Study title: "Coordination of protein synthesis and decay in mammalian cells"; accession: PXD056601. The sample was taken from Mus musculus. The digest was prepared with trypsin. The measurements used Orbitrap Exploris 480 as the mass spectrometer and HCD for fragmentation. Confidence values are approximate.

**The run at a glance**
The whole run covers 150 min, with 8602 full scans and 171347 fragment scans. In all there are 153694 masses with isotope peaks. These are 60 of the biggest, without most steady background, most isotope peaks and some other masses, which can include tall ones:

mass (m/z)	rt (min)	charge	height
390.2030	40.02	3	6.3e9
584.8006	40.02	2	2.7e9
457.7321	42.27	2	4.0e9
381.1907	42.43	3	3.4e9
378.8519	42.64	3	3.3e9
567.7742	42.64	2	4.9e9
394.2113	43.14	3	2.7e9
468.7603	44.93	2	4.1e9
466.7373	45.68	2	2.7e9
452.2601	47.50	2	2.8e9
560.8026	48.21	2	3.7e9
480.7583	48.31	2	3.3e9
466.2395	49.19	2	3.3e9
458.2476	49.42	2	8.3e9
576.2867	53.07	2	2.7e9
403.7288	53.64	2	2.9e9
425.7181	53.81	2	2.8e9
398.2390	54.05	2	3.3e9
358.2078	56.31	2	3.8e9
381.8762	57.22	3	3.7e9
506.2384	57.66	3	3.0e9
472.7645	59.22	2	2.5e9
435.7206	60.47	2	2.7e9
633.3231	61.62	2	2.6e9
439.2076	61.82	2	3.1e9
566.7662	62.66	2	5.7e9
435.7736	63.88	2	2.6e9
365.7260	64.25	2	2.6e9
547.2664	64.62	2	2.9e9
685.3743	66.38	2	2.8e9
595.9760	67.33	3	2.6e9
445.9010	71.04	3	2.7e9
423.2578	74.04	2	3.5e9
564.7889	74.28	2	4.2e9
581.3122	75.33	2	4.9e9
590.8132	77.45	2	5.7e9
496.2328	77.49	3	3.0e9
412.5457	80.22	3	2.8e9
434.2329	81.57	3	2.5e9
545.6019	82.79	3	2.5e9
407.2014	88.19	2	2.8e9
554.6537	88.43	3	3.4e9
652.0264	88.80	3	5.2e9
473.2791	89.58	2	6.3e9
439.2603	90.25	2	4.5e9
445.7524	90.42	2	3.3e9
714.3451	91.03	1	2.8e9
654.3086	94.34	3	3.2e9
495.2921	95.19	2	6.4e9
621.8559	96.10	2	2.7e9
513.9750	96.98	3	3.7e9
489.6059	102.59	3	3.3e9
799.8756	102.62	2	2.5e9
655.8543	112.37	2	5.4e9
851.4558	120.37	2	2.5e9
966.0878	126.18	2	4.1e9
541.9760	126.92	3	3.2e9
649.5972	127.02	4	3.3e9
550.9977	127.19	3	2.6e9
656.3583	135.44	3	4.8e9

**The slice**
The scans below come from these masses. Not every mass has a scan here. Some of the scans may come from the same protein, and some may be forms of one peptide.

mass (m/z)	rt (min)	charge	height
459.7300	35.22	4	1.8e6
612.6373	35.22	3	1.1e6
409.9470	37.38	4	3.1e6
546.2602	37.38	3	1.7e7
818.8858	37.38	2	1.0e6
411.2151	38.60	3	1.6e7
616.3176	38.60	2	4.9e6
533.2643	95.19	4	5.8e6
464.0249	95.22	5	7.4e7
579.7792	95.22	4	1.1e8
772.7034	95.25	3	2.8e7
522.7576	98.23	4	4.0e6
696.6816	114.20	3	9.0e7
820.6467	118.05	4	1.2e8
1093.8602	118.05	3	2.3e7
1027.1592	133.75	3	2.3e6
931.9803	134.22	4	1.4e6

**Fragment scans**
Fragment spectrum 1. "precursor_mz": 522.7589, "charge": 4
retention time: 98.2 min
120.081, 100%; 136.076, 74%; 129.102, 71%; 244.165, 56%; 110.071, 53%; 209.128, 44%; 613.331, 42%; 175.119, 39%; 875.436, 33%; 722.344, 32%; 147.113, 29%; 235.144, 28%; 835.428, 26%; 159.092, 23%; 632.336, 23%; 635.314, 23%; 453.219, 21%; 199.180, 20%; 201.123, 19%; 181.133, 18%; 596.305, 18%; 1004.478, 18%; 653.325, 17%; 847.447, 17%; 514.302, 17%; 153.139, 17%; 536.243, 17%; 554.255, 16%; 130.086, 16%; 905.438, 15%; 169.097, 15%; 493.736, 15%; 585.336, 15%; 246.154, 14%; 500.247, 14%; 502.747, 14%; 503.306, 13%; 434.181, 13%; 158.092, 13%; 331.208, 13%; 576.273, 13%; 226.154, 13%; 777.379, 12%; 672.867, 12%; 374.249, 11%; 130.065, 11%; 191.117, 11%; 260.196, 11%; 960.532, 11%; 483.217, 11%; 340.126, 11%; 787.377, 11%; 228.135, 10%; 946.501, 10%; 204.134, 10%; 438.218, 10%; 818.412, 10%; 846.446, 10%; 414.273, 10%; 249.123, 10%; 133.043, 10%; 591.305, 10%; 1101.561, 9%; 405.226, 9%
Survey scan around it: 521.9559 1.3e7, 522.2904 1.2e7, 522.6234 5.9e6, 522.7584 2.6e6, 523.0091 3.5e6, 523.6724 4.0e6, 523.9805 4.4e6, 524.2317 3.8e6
Proposed sequence: SDHLTVVNAFEGWEEAKR
Estimated probability: 0.99
Source protein: ATP-dependent DNA/RNA helicase DHX36 (Dhx36, Q8VHK9)
Peak assignments:
120.081, 100% imm. F; 136.076, 74% ?; 129.102, 71% ?; 244.165, 56% ?; 110.071, 53% imm. H; 209.128, 44% ?; 613.331, 42% ?; 175.119, 39% y1+; 875.436, 33% y7+; 722.344, 32% ?; 147.113, 29% ?; 235.144, 28% ?; 835.428, 26% ?; 159.092, 23% imm. W; 632.336, 23% y5+; 635.314, 23% b6-H2O+; 453.219, 21% ?; 199.180, 20% ?; 201.123, 19% ?; 181.133, 18% ?; 596.305, 18% ?; 1004.478, 18% y8+; 653.325, 17% b6+; 847.447, 17% ?; 514.302, 17% ?; 153.139, 17% ?; 536.243, 17% b5-H2O+; 554.255, 16% b5+; 130.086, 16% ?; 905.438, 15% ?; 169.097, 15% ?; 493.736, 15% y8-H2O++; 585.336, 15% ?; 246.154, 14% ?; 500.247, 14% ?; 502.747, 14% y8++; 503.306, 13% ?; 434.181, 13% ?; 158.092, 13% y1-NH3+; 331.208, 13% ?; 576.273, 13% y9++; 226.154, 13% ?; 777.379, 12% ?; 672.867, 12% ?; 374.249, 11% y3+; 130.065, 11% ?; 191.117, 11% ?; 260.196, 11% ?; 960.532, 11% ?; 483.217, 11% ?; 340.126, 11% b3+; 787.377, 11% ?; 228.135, 10% ?; 946.501, 10% ?; 204.134, 10% ?; 438.218, 10% y7++; 818.412, 10% y6+; 846.446, 10% ?; 414.273, 10% ?; 249.123, 10% ?; 133.043, 10% ?; 591.305, 10% ?; 1101.561, 9% ?; 405.226, 9% ?

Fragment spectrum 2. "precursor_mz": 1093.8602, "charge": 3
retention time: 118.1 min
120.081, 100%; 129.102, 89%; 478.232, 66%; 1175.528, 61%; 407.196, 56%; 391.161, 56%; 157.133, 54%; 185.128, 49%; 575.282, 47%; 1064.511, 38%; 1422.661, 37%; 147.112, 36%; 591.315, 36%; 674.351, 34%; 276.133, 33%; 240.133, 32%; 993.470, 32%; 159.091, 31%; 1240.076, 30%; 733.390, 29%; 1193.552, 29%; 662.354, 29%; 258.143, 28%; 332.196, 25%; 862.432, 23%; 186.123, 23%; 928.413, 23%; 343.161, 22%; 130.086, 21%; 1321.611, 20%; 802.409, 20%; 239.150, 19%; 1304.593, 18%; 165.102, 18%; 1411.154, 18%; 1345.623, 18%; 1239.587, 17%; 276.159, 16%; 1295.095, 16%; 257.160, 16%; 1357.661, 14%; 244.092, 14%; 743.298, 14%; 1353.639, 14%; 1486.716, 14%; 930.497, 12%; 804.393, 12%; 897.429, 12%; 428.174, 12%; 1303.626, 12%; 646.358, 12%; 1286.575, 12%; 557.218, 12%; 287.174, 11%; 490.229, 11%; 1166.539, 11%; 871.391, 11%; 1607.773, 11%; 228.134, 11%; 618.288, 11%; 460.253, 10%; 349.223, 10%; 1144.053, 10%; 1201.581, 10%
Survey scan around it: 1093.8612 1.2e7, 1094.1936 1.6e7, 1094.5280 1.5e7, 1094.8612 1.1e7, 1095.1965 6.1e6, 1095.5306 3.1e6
Proposed sequence: ALFQDVQKPSQDEWGKTQEAMEAALAMEK
Estimated probability: 0.99
Source protein: Ferritin light chain 1 (Ftl1, P29391)
Peak assignments:
120.081, 100% imm. F; 129.102, 89% y1-H2O+; 478.232, 66% y4+; 1175.528, 61% y21++; 407.196, 56% y3+; 391.161, 56% FQD internal; 157.133, 54% a2+; 185.128, 49% b2+; 575.282, 47% b5+; 1064.511, 38% y10+; 1422.661, 37% y13+; 147.112, 36% y1+; 591.315, 36% y5+; 674.351, 34% b6+; 276.133, 33% FQ internal; 240.133, 32% ?; 993.470, 32% y9+; 159.091, 31% imm. W; 1240.076, 30% ?; 733.390, 29% y7+; 1193.552, 29% y11+; 662.354, 29% y6+; 258.143, 28% y2-H2O+; 332.196, 25% b3+; 862.432, 23% y8+; 186.123, 23% GK internal; 928.413, 23% ?; 343.161, 22% QDV internal; 130.086, 21% y1-NH3+; 1321.611, 20% y12+; 802.409, 20% b7+; 239.150, 19% ?; 1304.593, 18% y12-NH3+; 165.102, 18% ?; 1411.154, 18% ?; 1345.623, 18% ?; 1239.587, 17% y22++; 276.159, 16% ?; 1295.095, 16% y23-NH3++; 257.160, 16% QK internal; 1357.661, 14% ?; 244.092, 14% QD internal; 743.298, 14% PSQDEW internal; 1353.639, 14% ?; 1486.716, 14% b13+; 930.497, 12% b8+; 804.393, 12% y15++; 897.429, 12% y16++; 428.174, 12% PSQD internal; 1303.626, 12% ?; 646.358, 12% a6+; 1286.575, 12% ?; 557.218, 12% PSQDE internal; 287.174, 11% ?; 490.229, 11% FQDV internal; 1166.539, 11% y21-H2O++; 871.391, 11% ?; 1607.773, 11% y15+; 228.134, 11% VQ internal; 618.288, 11% ?; 460.253, 10% b4+; 349.223, 10% ?; 1144.053, 10% b20++; 1201.581, 10% ?

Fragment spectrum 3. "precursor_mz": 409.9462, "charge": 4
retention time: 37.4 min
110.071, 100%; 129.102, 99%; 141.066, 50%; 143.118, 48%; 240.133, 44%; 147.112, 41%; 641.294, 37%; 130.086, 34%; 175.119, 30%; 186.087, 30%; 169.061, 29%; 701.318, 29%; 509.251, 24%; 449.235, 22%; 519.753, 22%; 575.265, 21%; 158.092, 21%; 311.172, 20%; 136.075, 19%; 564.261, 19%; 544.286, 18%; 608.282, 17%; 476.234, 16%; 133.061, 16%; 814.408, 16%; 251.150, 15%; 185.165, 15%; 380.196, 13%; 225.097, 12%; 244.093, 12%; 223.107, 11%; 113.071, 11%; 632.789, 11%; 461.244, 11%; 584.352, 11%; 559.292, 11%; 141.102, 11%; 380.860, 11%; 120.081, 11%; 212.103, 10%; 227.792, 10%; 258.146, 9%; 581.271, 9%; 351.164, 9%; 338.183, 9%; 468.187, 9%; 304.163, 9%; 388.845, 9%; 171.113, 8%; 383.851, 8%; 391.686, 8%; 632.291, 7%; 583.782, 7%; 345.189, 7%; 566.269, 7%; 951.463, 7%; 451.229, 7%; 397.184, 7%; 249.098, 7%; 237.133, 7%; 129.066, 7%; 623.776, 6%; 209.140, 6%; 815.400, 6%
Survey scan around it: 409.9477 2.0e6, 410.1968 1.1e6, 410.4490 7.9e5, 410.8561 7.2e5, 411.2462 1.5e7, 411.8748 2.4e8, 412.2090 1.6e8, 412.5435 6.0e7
Proposed sequence: ANAVDQSHLHDSSQK
Estimated probability: 0.99
Source protein: Phosphoinositide 3-kinase regulatory subunit 4 (Pik3r4, Q8VD65)
Peak assignments:
110.071, 100% imm. H; 129.102, 99% y1-H2O+; 141.066, 50% ?; 143.118, 48% AV-CO internal; 240.133, 44% ?; 147.112, 41% y1+; 641.294, 37% y11++; 130.086, 34% y1-NH3+; 175.119, 30% ?; 186.087, 30% b2+; 169.061, 29% b2-NH3+; 701.318, 29% y6+; 509.251, 24% ?; 449.235, 22% y4+; 519.753, 22% y9++; 575.265, 21% y10-NH3++; 158.092, 21% a2+; 311.172, 20% ?; 136.075, 19% ?; 564.261, 19% y5+; 544.286, 18% ?; 608.282, 17% ?; 476.234, 16% y8++; 133.061, 16% ?; 814.408, 16% y7+; 251.150, 15% HL internal; 185.165, 15% ?; 380.196, 13% ?; 225.097, 12% SH internal; 244.093, 12% DQ internal; 223.107, 11% ?; 113.071, 11% ?; 632.789, 11% y11-H2O++ isotope; 461.244, 11% ?; 584.352, 11% ?; 559.292, 11% ?; 141.102, 11% ?; 380.860, 11% ?; 120.081, 11% ?; 212.103, 10% ?; 227.792, 10% ?; 258.146, 9% y2-NH3+; 581.271, 9% b6-H2O+; 351.164, 9% y6++; 338.183, 9% b4-H2O+; 468.187, 9% ?; 304.163, 9% ?; 388.845, 9% ?; 171.113, 8% AV internal; 383.851, 8% ?; 391.686, 8% ?; 632.291, 7% y11-H2O++; 583.782, 7% y10++; 345.189, 7% ?; 566.269, 7% ?; 951.463, 7% y8+; 451.229, 7% ?; 397.184, 7% ?; 249.098, 7% ?; 237.133, 7% ?; 129.066, 7% ?; 623.776, 6% ?; 209.140, 6% ?; 815.400, 6% ?

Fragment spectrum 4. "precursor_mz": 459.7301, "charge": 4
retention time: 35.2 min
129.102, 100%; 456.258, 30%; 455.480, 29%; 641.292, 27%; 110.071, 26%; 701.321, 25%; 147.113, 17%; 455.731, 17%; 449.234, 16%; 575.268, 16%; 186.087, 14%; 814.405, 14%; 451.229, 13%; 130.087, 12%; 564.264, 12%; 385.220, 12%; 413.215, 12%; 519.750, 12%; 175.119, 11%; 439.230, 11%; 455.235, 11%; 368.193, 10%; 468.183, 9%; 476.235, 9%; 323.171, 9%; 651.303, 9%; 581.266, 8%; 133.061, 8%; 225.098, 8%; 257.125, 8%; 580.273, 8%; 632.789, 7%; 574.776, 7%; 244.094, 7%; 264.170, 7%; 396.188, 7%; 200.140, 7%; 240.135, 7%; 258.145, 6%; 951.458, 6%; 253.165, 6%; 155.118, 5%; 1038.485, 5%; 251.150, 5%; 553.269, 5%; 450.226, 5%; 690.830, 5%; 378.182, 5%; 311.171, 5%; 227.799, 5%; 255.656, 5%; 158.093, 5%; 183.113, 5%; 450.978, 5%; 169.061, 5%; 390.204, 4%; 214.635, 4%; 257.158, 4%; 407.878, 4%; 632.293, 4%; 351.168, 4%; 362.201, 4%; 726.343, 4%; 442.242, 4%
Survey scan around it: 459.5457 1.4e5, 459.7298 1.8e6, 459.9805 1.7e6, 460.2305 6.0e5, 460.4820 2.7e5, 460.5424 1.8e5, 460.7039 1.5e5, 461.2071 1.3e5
Relative to scan 3, the neutral mass is about 199.14 Da heavier. The peaks in common include scan 3's y5+, y6+, y6++, y7+, y8+, y8++, y9++ and y11++. Moved by the same mass: that scan's b2+ to 385.220 (b4+ here).
Proposed sequence: AKANAVDQSHLHDSSQK
Estimated probability: 0.99
Source protein: Phosphoinositide 3-kinase regulatory subunit 4 (Pik3r4, Q8VD65)
Peak assignments:
129.102, 100% y1-H2O+; 456.258, 30% b5+; 455.480, 29% precursor-NH3++++; 641.292, 27% y11++; 110.071, 26% imm. H; 701.321, 25% y6+; 147.113, 17% y1+; 455.731, 17% precursor-NH3++++ isotope; 449.234, 16% y4+; 575.268, 16% y10-NH3++; 186.087, 14% AN internal; 814.405, 14% y7+; 451.229, 13% ?; 130.087, 12% y1-NH3+; 564.264, 12% y5+; 385.220, 12% b4+; 413.215, 12% ?; 519.750, 12% y9++; 175.119, 11% ?; 439.230, 11% b5-NH3+; 455.235, 11% precursor-H2O++++; 368.193, 10% b4-NH3+; 468.183, 9% DQSH internal; 476.235, 9% y8++; 323.171, 9% ?; 651.303, 9% ?; 581.266, 8% ?; 133.061, 8% ?; 225.098, 8% SH internal; 257.125, 8% ANA internal; 580.273, 8% ?; 632.789, 7% y11-NH3++; 574.776, 7% y10-H2O++; 244.094, 7% DQ internal; 264.170, 7% ?; 396.188, 7% ?; 200.140, 7% b2+; 240.135, 7% ?; 258.145, 6% y2-NH3+; 951.458, 6% y8+; 253.165, 6% b3-H2O+; 155.118, 5% ?; 1038.485, 5% y9+; 251.150, 5% HL internal; 553.269, 5% ?; 450.226, 5% ?; 690.830, 5% y12++; 378.182, 5% ?; 311.171, 5% ?; 227.799, 5% ?; 255.656, 5% ?; 158.093, 5% AN-CO internal; 183.113, 5% b2-NH3+; 450.978, 5% ?; 169.061, 5% ?; 390.204, 4% ?; 214.635, 4% ?; 257.158, 4% y2-H2O+; 407.878, 4% ?; 632.293, 4% y11-H2O++; 351.168, 4% y6++; 362.201, 4% y3+; 726.343, 4% y13++; 442.242, 4% ?

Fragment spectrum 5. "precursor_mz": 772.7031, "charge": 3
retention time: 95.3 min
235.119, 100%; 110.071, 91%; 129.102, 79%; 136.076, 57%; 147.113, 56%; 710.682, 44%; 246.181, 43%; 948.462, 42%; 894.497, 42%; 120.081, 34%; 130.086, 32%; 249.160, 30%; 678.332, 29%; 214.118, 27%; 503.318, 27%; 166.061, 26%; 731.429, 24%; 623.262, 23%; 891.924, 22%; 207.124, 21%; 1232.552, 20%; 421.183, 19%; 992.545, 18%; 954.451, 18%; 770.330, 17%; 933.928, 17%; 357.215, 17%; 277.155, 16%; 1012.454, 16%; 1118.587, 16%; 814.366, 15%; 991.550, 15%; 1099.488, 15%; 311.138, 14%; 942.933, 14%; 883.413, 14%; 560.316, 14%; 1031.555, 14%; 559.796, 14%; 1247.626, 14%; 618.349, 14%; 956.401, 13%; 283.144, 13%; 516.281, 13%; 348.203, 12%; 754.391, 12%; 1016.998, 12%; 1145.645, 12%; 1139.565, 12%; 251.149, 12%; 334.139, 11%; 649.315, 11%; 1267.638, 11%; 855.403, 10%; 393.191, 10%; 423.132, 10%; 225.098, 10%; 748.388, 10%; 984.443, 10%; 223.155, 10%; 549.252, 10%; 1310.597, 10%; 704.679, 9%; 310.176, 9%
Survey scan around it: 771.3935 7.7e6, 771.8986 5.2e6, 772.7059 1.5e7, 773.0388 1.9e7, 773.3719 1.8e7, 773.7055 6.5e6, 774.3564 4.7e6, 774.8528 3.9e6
Proposed sequence: ADPHLC[Carbamidomethyl]DFLESHYLDKEVK
Estimated probability: 0.99
Source protein: a variant or close relative of Ferritin light chain 1 (Ftl1, P29391)
Peak assignments:
235.119, 100% PH internal; 110.071, 91% imm. H; 129.102, 79% y1-H2O+; 136.076, 57% imm. Y; 147.113, 56% y1+; 710.682, 44% y17+++; 246.181, 43% y2+; 948.462, 42% y15++; 894.497, 42% y7+; 120.081, 34% imm. F; 130.086, 32% y1-NH3+; 249.160, 30% YL-CO internal; 678.332, 29% y16+++; 214.118, 27% ?; 503.318, 27% y4+; 166.061, 26% ?; 731.429, 24% y6+; 623.262, 23% PHLC[Carbamidomethyl]D internal; 891.924, 22% y14++; 207.124, 21% PH-CO internal; 1232.552, 20% ?; 421.183, 19% b4+; 992.545, 18% ?; 954.451, 18% ?; 770.330, 17% PHLC[Carbamidomethyl]DF internal; 933.928, 17% ?; 357.215, 17% y3-H2O+; 277.155, 16% YL internal; 1012.454, 16% ?; 1118.587, 16% y9+; 814.366, 15% ?; 991.550, 15% ?; 1099.488, 15% ?; 311.138, 14% ?; 942.933, 14% ?; 883.413, 14% y14-NH3++; 560.316, 14% ?; 1031.555, 14% y8+; 559.796, 14% y9++; 1247.626, 14% y10+; 618.349, 14% y5+; 956.401, 13% b8+; 283.144, 13% ?; 516.281, 13% y8++; 348.203, 12% PHL internal; 754.391, 12% y12++; 1016.998, 12% y16++; 1145.645, 12% ?; 1139.565, 12% ?; 251.149, 12% HL internal; 334.139, 11% ?; 649.315, 11% ?; 1267.638, 11% ?; 855.403, 10% ?; 393.191, 10% a4+; 423.132, 10% C[Carbamidomethyl]DF internal; 225.098, 10% SH internal; 748.388, 10% ?; 984.443, 10% ?; 223.155, 10% HL-CO internal; 549.252, 10% ?; 1310.597, 10% ?; 704.679, 9% ?; 310.176, 9% ?

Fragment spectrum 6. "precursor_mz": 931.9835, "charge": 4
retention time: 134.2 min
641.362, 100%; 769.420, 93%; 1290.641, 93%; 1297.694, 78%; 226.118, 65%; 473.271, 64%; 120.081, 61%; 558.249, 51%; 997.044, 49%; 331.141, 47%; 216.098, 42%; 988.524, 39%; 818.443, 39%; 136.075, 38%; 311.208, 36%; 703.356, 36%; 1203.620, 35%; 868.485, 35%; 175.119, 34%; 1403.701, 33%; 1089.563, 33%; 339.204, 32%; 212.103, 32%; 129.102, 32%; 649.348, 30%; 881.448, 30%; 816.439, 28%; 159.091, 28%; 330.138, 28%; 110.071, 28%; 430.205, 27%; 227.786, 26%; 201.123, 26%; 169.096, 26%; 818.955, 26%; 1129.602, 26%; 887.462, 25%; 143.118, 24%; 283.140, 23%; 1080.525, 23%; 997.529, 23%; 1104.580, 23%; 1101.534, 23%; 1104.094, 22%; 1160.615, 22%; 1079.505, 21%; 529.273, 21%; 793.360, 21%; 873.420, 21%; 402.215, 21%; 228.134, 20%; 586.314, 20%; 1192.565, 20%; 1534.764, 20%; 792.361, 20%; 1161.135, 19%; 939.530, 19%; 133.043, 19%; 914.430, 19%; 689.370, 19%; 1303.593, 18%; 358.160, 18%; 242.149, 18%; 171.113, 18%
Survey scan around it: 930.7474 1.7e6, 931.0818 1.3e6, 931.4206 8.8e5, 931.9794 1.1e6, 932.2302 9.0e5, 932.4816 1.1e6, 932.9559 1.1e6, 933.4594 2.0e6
Proposed sequence: SQNLDPFADLSDLSSSLQGLPAGLPAGGFVGAPAPTQK as its M+1 isotope
Estimated probability: 0.90
Source protein: Cyclin-G-associated kinase (Gak, Q99KY4)
Peak assignments:
641.362, 100% y6+; 769.420, 93% y8+; 1290.641, 93% ?; 1297.694, 78% y14+; 226.118, 65% PAG internal; 473.271, 64% y4+; 120.081, 61% imm. F; 558.249, 51% b5+; 997.044, 49% ?; 331.141, 47% ?; 216.098, 42% b2+; 988.524, 39% ?; 818.443, 39% y18++; 136.075, 38% ?; 311.208, 36% ?; 703.356, 36% ?; 1203.620, 35% ?; 868.485, 35% y9+; 175.119, 34% ?; 1403.701, 33% ?; 1089.563, 33% ?; 339.204, 32% GLPA internal; 212.103, 32% ?; 129.102, 32% y1-H2O+; 649.348, 30% y14++; 881.448, 30% ?; 816.439, 28% ?; 159.091, 28% ?; 330.138, 28% b3+; 110.071, 28% ?; 430.205, 27% PAGGF internal; 227.786, 26% ?; 201.123, 26% ?; 169.096, 26% ?; 818.955, 26% ?; 1129.602, 26% y12+; 887.462, 25% ?; 143.118, 24% ?; 283.140, 23% PAGG internal; 1080.525, 23% ?; 997.529, 23% y10-H2O+; 1104.580, 23% ?; 1101.534, 23% b10+; 1104.094, 22% ?; 1160.615, 22% ?; 1079.505, 21% ?; 529.273, 21% ?; 793.360, 21% ?; 873.420, 21% b8+; 402.215, 21% ?; 228.134, 20% y4-H2O++; 586.314, 20% ?; 1192.565, 20% ?; 1534.764, 20% ?; 792.361, 20% ?; 1161.135, 19% ?; 939.530, 19% ?; 133.043, 19% ?; 914.430, 19% ?; 689.370, 19% ?; 1303.593, 18% b12+; 358.160, 18% ?; 242.149, 18% AGL internal; 171.113, 18% ?

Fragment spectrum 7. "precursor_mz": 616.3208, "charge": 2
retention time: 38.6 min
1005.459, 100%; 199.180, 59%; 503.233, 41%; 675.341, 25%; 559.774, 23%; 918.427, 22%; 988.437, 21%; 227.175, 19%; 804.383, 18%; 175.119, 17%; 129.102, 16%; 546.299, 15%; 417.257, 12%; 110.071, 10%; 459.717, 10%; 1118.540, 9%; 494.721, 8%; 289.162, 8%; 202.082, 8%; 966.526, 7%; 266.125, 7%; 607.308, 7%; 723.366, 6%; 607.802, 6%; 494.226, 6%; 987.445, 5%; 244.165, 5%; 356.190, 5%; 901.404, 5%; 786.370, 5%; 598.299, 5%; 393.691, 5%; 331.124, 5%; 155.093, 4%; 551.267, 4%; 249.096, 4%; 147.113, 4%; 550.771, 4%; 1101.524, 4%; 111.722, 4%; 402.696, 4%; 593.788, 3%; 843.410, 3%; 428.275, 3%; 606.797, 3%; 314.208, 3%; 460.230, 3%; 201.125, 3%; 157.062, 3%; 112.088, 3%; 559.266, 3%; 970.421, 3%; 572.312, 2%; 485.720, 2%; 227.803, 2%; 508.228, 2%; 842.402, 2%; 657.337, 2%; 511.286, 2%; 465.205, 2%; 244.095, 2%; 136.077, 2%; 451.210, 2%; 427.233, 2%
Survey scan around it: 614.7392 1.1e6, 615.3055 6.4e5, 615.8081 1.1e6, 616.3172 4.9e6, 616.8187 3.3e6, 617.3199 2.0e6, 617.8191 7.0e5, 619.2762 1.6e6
Proposed sequence: LLSNEEEKNR
Estimated probability: 0.90
Source protein: Cyclin-G-associated kinase (Gak, Q99KY4)
Peak assignments:
1005.459, 100% y8+; 199.180, 59% a2+; 503.233, 41% y8++; 675.341, 25% y5+; 559.774, 23% y9++; 918.427, 22% y7+; 988.437, 21% y8-NH3+; 227.175, 19% b2+; 804.383, 18% y6+; 175.119, 17% y1+; 129.102, 16% ?; 546.299, 15% y4+; 417.257, 12% y3+; 110.071, 10% ?; 459.717, 10% y7++; 1118.540, 9% y9+; 494.721, 8% y8-NH3++; 289.162, 8% y2+; 202.082, 8% SN internal; 966.526, 7% ?; 266.125, 7% ?; 607.308, 7% precursor-H2O++; 723.366, 6% ?; 607.802, 6% precursor-NH3++; 494.226, 6% y8-H2O++; 987.445, 5% y8-H2O+; 244.165, 5% ?; 356.190, 5% ?; 901.404, 5% y7-NH3+; 786.370, 5% y6-H2O+; 598.299, 5% ?; 393.691, 5% y6-H2O++; 331.124, 5% SNE internal; 155.093, 4% ?; 551.267, 4% y9-NH3++; 249.096, 4% ?; 147.113, 4% ?; 550.771, 4% y9-H2O++; 1101.524, 4% y9-NH3+; 111.722, 4% ?; 402.696, 4% y6++; 593.788, 3% ?; 843.410, 3% ?; 428.275, 3% ?; 606.797, 3% ?; 314.208, 3% b3+; 460.230, 3% ?; 201.125, 3% LS internal; 157.062, 3% ?; 112.088, 3% imm. R-NH3; 559.266, 3% ?; 970.421, 3% ?; 572.312, 2% ?; 485.720, 2% ?; 227.803, 2% ?; 508.228, 2% ?; 842.402, 2% ?; 657.337, 2% y5-H2O+; 511.286, 2% ?; 465.205, 2% ?; 244.095, 2% NE internal; 136.077, 2% ?; 451.210, 2% ?; 427.233, 2% ?

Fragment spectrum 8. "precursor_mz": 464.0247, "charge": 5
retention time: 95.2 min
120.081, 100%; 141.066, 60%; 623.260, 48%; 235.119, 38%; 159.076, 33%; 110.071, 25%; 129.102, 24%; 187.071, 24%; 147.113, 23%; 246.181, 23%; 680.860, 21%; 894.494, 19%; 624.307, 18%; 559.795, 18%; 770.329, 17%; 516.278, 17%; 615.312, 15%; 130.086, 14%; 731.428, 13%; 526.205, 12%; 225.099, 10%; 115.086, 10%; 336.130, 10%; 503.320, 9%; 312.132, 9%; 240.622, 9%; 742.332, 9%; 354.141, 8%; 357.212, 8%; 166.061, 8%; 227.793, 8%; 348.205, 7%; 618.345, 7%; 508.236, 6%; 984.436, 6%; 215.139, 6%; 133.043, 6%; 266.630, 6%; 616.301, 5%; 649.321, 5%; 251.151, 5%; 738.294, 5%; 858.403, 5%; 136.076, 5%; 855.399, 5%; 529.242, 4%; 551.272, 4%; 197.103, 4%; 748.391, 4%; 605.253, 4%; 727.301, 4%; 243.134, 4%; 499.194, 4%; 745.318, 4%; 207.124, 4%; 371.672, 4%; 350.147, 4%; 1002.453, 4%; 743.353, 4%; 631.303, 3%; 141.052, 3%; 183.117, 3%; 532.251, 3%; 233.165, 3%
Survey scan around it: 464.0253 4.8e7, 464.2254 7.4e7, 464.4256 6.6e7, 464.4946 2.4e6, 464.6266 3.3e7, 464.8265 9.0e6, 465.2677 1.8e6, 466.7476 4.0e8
Same neutral mass as scan 5, at another charge and at about the same time. Recurring here: that scan's y1+, y2+, y4+, y5+, y6+, y7+, y8++ and y9++.
Proposed sequence: ADPHLC[Carbamidomethyl]DFLESHYLDKEVK
Estimated probability: 0.99
Source protein: a variant or close relative of Ferritin light chain 1 (Ftl1, P29391)
Peak assignments:
120.081, 100% imm. F; 141.066, 60% ?; 623.260, 48% PHLC[Carbamidomethyl]D internal; 235.119, 38% PH internal; 159.076, 33% a2+; 110.071, 25% imm. H; 129.102, 24% y1-H2O+; 187.071, 24% b2+; 147.113, 23% y1+; 246.181, 23% y2+; 680.860, 21% y11++; 894.494, 19% y7+; 624.307, 18% ?; 559.795, 18% y9++; 770.329, 17% PHLC[Carbamidomethyl]DF internal; 516.278, 17% y8++; 615.312, 15% y10-H2O++; 130.086, 14% y1-NH3+; 731.428, 13% y6+; 526.205, 12% HLC[Carbamidomethyl]D internal; 225.099, 10% SH internal; 115.086, 10% ?; 336.130, 10% ESH-H2O internal; 503.320, 9% y4+; 312.132, 9% ?; 240.622, 9% ?; 742.332, 9% ?; 354.141, 8% ESH internal; 357.212, 8% y3-H2O+; 166.061, 8% ?; 227.793, 8% ?; 348.205, 7% PHL internal; 618.345, 7% y5+; 508.236, 6% PHLC[Carbamidomethyl] internal; 984.436, 6% ?; 215.139, 6% LE-CO internal; 133.043, 6% imm. C(cam); 266.630, 6% ?; 616.301, 5% ?; 649.321, 5% ?; 251.151, 5% HL internal; 738.294, 5% ?; 858.403, 5% ?; 136.076, 5% imm. Y; 855.399, 5% ?; 529.242, 4% HYLD internal; 551.272, 4% ?; 197.103, 4% SH-CO internal; 748.391, 4% ?; 605.253, 4% ?; 727.301, 4% ?; 243.134, 4% LE internal; 499.194, 4% ?; 745.318, 4% ?; 207.124, 4% PH-CO internal; 371.672, 4% ?; 350.147, 4% DPH internal; 1002.453, 4% ?; 743.353, 4% ?; 631.303, 3% ?; 141.052, 3% ?; 183.117, 3% ?; 532.251, 3% ?; 233.165, 3% ?

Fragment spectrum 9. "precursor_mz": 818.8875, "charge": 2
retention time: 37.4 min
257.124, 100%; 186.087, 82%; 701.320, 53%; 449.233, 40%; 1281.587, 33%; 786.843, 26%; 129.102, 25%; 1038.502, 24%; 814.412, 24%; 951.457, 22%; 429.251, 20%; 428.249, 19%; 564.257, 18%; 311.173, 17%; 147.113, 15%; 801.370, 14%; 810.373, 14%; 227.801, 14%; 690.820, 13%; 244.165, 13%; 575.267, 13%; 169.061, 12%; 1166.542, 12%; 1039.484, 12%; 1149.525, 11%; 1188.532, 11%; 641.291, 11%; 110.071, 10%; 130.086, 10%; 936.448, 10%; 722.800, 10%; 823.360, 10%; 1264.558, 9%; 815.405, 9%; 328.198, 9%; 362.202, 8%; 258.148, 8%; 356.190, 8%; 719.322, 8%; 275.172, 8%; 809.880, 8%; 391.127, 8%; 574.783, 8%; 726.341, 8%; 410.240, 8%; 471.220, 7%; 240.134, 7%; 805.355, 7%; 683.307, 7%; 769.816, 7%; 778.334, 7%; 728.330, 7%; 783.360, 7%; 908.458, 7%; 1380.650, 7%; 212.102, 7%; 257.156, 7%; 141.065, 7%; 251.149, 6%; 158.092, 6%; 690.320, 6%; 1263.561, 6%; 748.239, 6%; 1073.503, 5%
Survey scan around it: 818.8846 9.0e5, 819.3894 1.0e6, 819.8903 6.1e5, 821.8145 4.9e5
The same neutral mass as scan 3, at another charge and at about the same time. Recurring here: that scan's b2+, y1+, y4+, y5+, y6+, y7+, y8+ and y11++.
Proposed sequence: ANAVDQSHLHDSSQK
Estimated probability: 0.99
Source protein: Phosphoinositide 3-kinase regulatory subunit 4 (Pik3r4, Q8VD65)
Peak assignments:
257.124, 100% b3+; 186.087, 82% b2+; 701.320, 53% y6+; 449.233, 40% y4+; 1281.587, 33% y11+; 786.843, 26% ?; 129.102, 25% y1-H2O+; 1038.502, 24% y9+; 814.412, 24% y7+; 951.457, 22% y8+; 429.251, 20% ?; 428.249, 19% ?; 564.257, 18% y5+; 311.173, 17% ?; 147.113, 15% y1+; 801.370, 14% ?; 810.373, 14% precursor-NH3++; 227.801, 14% ?; 690.820, 13% y12++; 244.165, 13% ?; 575.267, 13% y10-NH3++; 169.061, 12% b2-NH3+; 1166.542, 12% y10+; 1039.484, 12% ?; 1149.525, 11% y10-NH3+; 1188.532, 11% b11+; 641.291, 11% y11++; 110.071, 10% imm. H; 130.086, 10% y1-NH3+; 936.448, 10% b9+; 722.800, 10% ?; 823.360, 10% b8+; 1264.558, 9% y11-NH3+; 815.405, 9% ?; 328.198, 9% a4+; 362.202, 8% y3+; 258.148, 8% y2-NH3+; 356.190, 8% b4+; 719.322, 8% ?; 275.172, 8% y2+; 809.880, 8% precursor-H2O++; 391.127, 8% ?; 574.783, 8% y10-H2O++; 726.341, 8% y13++; 410.240, 8% ?; 471.220, 7% b5+; 240.134, 7% ?; 805.355, 7% b8-H2O+; 683.307, 7% y6-H2O+; 769.816, 7% ?; 778.334, 7% ?; 728.330, 7% ?; 783.360, 7% y14++; 908.458, 7% a9+; 1380.650, 7% y12+; 212.102, 7% ?; 257.156, 7% ?; 141.065, 7% ?; 251.149, 6% HL internal; 158.092, 6% a2+; 690.320, 6% ?; 1263.561, 6% y11-H2O+; 748.239, 6% ?; 1073.503, 5% b10+

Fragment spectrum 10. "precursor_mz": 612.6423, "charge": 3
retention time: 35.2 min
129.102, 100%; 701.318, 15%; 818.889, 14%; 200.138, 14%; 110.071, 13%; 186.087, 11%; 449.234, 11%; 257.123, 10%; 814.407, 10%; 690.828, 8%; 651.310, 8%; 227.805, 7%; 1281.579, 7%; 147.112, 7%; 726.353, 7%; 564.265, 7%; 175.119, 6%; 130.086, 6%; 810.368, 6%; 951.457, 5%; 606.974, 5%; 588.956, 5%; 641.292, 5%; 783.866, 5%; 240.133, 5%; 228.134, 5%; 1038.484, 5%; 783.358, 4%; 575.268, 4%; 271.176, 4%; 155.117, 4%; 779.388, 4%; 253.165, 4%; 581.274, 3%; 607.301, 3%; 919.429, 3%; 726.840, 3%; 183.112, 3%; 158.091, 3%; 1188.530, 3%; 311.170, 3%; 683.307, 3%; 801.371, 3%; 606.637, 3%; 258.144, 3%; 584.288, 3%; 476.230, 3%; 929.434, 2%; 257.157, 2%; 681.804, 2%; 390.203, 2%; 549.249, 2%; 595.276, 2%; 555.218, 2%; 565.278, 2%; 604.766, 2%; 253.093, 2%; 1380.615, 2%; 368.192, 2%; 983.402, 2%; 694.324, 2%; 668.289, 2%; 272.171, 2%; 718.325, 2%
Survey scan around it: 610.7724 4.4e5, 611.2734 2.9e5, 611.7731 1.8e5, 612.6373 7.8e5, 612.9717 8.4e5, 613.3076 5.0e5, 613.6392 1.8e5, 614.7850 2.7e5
Same neutral mass as scan 4, in a different charge state and at about the same time. Shared peaks include scan 4's y6+, y7+, y8+, y8++, y9+, y11++, y12++ and y13++.
Proposed sequence: AKANAVDQSHLHDSSQK
Estimated probability: 0.90
Source protein: Phosphoinositide 3-kinase regulatory subunit 4 (Pik3r4, Q8VD65)
Peak assignments:
129.102, 100% y1-H2O+; 701.318, 15% y6+; 818.889, 14% y15++; 200.138, 14% b2+; 110.071, 13% imm. H; 186.087, 11% AN internal; 449.234, 11% y4+; 257.123, 10% ANA internal; 814.407, 10% y7+; 690.828, 8% y12++; 651.310, 8% ?; 227.805, 7% ?; 1281.579, 7% y11+; 147.112, 7% y1+; 726.353, 7% y13++; 564.265, 7% y5+; 175.119, 6% ?; 130.086, 6% y1-NH3+; 810.368, 6% y15-NH3++; 951.457, 5% y8+; 606.974, 5% precursor-NH3+++; 588.956, 5% y16+++; 641.292, 5% y11++; 783.866, 5% y14++ isotope; 240.133, 5% ?; 228.134, 5% ?; 1038.484, 5% y9+; 783.358, 4% y14++; 575.268, 4% y10-NH3++; 271.176, 4% b3+; 155.117, 4% ?; 779.388, 4% ?; 253.165, 4% b3-H2O+; 581.274, 3% ?; 607.301, 3% ?; 919.429, 3% ?; 726.840, 3% ?; 183.112, 3% b2-NH3+; 158.091, 3% AN-CO internal; 1188.530, 3% ?; 311.170, 3% ?; 683.307, 3% y6-H2O+; 801.371, 3% ?; 606.637, 3% precursor-H2O+++; 258.144, 3% y2-NH3+; 584.288, 3% ?; 476.230, 3% y8++; 929.434, 2% ?; 257.157, 2% ?; 681.804, 2% ?; 390.203, 2% ?; 549.249, 2% ?; 595.276, 2% ?; 555.218, 2% ?; 565.278, 2% ?; 604.766, 2% ?; 253.093, 2% HD internal; 1380.615, 2% ?; 368.192, 2% b4-NH3+; 983.402, 2% ?; 694.324, 2% ?; 668.289, 2% ?; 272.171, 2% ?; 718.325, 2% ?

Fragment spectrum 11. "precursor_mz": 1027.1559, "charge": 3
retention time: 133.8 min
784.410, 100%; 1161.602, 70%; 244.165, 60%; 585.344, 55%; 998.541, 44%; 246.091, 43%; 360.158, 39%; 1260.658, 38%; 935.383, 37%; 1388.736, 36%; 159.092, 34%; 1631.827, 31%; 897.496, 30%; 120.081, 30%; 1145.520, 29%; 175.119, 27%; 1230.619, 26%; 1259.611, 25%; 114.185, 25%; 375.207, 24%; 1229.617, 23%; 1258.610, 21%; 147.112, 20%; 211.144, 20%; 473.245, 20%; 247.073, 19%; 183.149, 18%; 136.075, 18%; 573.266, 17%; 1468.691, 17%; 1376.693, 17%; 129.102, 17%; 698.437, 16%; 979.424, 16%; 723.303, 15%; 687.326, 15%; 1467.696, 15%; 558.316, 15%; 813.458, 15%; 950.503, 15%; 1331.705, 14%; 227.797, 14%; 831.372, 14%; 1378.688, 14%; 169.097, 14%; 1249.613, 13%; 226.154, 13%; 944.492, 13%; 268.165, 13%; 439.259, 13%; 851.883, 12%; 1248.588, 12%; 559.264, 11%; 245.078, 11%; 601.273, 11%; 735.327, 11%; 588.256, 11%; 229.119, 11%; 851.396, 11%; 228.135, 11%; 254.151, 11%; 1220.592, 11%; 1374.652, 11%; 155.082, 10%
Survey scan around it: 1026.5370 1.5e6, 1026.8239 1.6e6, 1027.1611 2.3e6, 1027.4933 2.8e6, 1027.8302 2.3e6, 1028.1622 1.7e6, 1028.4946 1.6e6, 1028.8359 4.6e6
Proposed sequence: MNLNDFISMDPAVGWGAVYTLPEFVHR
Estimated probability: 0.90
Source protein: Protein N-terminal glutamine amidohydrolase (Ntaq1, Q80WB5)
Peak assignments:
784.410, 100% y6+; 1161.602, 70% y9+; 244.165, 60% ?; 585.344, 55% ?; 998.541, 44% y8+; 246.091, 43% b2+; 360.158, 39% ?; 1260.658, 38% y10+; 935.383, 37% ?; 1388.736, 36% y12+; 159.092, 34% imm. W; 1631.827, 31% y14+; 897.496, 30% y7+; 120.081, 30% imm. F; 1145.520, 29% ?; 175.119, 27% y1+; 1230.619, 26% ?; 1259.611, 25% ?; 114.185, 25% ?; 375.207, 24% ?; 1229.617, 23% ?; 1258.610, 21% ?; 147.112, 20% ?; 211.144, 20% ?; 473.245, 20% ?; 247.073, 19% ?; 183.149, 18% ?; 136.075, 18% imm. Y; 573.266, 17% ?; 1468.691, 17% ?; 1376.693, 17% ?; 129.102, 17% ?; 698.437, 16% ?; 979.424, 16% ?; 723.303, 15% ?; 687.326, 15% ?; 1467.696, 15% ?; 558.316, 15% y4+; 813.458, 15% ?; 950.503, 15% ?; 1331.705, 14% y11+; 227.797, 14% ?; 831.372, 14% b7-NH3+; 1378.688, 14% ?; 169.097, 14% ?; 1249.613, 13% ?; 226.154, 13% ?; 944.492, 13% ?; 268.165, 13% PAV internal; 439.259, 13% ?; 851.883, 12% ?; 1248.588, 12% ?; 559.264, 11% ?; 245.078, 11% ?; 601.273, 11% ?; 735.327, 11% b6+; 588.256, 11% b5+; 229.119, 11% ?; 851.396, 11% ?; 228.135, 11% AVG internal; 254.151, 11% ?; 1220.592, 11% ?; 1374.652, 11% ?; 155.082, 10% ?

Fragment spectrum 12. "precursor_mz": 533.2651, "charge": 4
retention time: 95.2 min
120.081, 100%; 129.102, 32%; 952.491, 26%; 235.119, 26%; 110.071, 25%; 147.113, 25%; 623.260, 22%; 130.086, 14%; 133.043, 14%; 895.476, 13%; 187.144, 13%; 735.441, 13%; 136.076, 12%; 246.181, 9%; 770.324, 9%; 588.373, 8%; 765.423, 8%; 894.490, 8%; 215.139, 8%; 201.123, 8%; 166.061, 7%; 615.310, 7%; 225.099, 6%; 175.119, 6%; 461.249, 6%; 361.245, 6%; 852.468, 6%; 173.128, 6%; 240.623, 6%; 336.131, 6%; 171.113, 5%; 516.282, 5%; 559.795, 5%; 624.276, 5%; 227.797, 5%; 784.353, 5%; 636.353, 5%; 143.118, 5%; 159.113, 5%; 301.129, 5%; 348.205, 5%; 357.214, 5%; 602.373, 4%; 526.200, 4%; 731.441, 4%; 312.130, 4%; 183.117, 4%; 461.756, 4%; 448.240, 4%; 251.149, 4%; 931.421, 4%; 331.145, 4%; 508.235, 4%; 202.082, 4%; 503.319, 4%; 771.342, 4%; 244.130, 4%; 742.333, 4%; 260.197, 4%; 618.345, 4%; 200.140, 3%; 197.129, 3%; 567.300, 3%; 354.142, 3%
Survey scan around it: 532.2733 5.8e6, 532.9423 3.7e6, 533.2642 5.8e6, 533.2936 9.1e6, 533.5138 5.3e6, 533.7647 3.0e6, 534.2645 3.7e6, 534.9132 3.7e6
Compared with scan 8, this peptide measures about 186.06 Da lighter. The peaks in common include scan 8's y1+, y2+, y4+, y5+, y7+, y8++ and y9++.
Proposed sequence: PHLC[Carbamidomethyl]DFLESHYLDKEVK
Estimated probability: 0.99
Source protein: Ferritin light chain 1 (Ftl1, P29391)
Peak assignments:
120.081, 100% imm. F; 129.102, 32% y1-H2O+; 952.491, 26% ?; 235.119, 26% b2+; 110.071, 25% imm. H; 147.113, 25% y1+; 623.260, 22% b5+; 130.086, 14% y1-NH3+; 133.043, 14% imm. C(cam); 895.476, 13% ?; 187.144, 13% ?; 735.441, 13% ?; 136.076, 12% imm. Y; 246.181, 9% y2+; 770.324, 9% b6+; 588.373, 8% ?; 765.423, 8% ?; 894.490, 8% y7+; 215.139, 8% ?; 201.123, 8% ?; 166.061, 7% ?; 615.310, 7% y10-H2O++; 225.099, 6% SH internal; 175.119, 6% ?; 461.249, 6% ?; 361.245, 6% ?; 852.468, 6% ?; 173.128, 6% ?; 240.623, 6% ?; 336.131, 6% ESH-H2O internal; 171.113, 5% ?; 516.282, 5% y8++; 559.795, 5% y9++; 624.276, 5% ?; 227.797, 5% ?; 784.353, 5% ?; 636.353, 5% ?; 143.118, 5% ?; 159.113, 5% ?; 301.129, 5% HY internal; 348.205, 5% b3+; 357.214, 5% y3-H2O+; 602.373, 4% ?; 526.200, 4% ?; 731.441, 4% ?; 312.130, 4% b5++; 183.117, 4% ?; 461.756, 4% ?; 448.240, 4% ?; 251.149, 4% HL internal; 931.421, 4% ?; 331.145, 4% ?; 508.235, 4% b4+; 202.082, 4% ?; 503.319, 4% y4+; 771.342, 4% ?; 244.130, 4% DK internal; 742.333, 4% a6+; 260.197, 4% ?; 618.345, 4% y5+; 200.140, 3% ?; 197.129, 3% ?; 567.300, 3% ?; 354.142, 3% ESH internal

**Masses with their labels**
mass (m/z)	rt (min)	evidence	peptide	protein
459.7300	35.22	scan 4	AKANAVDQSHLHDSSQK	Pik3r4
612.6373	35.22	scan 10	AKANAVDQSHLHDSSQK	Pik3r4
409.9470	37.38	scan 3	ANAVDQSHLHDSSQK	Pik3r4
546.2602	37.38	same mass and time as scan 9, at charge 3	ANAVDQSHLHDSSQK	Pik3r4
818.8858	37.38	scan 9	ANAVDQSHLHDSSQK	Pik3r4
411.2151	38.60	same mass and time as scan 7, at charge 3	LLSNEEEKNR	Gak
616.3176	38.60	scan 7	LLSNEEEKNR	Gak
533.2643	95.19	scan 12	PHLC[Carbamidomethyl]DFLESHYLDKEVK	Ftl1
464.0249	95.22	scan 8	ADPHLC[Carbamidomethyl]DFLESHYLDKEVK	a variant or close relative of Ftl1
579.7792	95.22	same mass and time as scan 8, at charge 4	ADPHLC[Carbamidomethyl]DFLESHYLDKEVK	a variant or close relative of Ftl1
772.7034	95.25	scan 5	ADPHLC[Carbamidomethyl]DFLESHYLDKEVK	a variant or close relative of Ftl1
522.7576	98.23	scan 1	SDHLTVVNAFEGWEEAKR	Dhx36
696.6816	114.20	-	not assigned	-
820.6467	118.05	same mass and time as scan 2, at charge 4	ALFQDVQKPSQDEWGKTQEAMEAALAMEK	Ftl1
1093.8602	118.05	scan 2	ALFQDVQKPSQDEWGKTQEAMEAALAMEK	Ftl1
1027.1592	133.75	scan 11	MNLNDFISMDPAVGWGAVYTLPEFVHR	Ntaq1
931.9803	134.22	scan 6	SQNLDPFADLSDLSSSLQGLPAGLPAGGFVGAPAPTQK as its M+1 isotope	Gak

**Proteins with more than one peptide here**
- Scans 2, 5, 8 and 12: 3 peptides of Ferritin light chain 1 (Ftl1, P29391) or of its close relatives.
- Scans 3, 4, 9 and 10: 2 peptides of Phosphoinositide 3-kinase regulatory subunit 4 (Pik3r4, Q8VD65). These scans cover residues 800-816 of its 1358 residues.
- Scans 6 and 7: 2 peptides of Cyclin-G-associated kinase (Gak, Q99KY4). These scans cover residues 71-80 and 1076-1113 of its 1305 residues.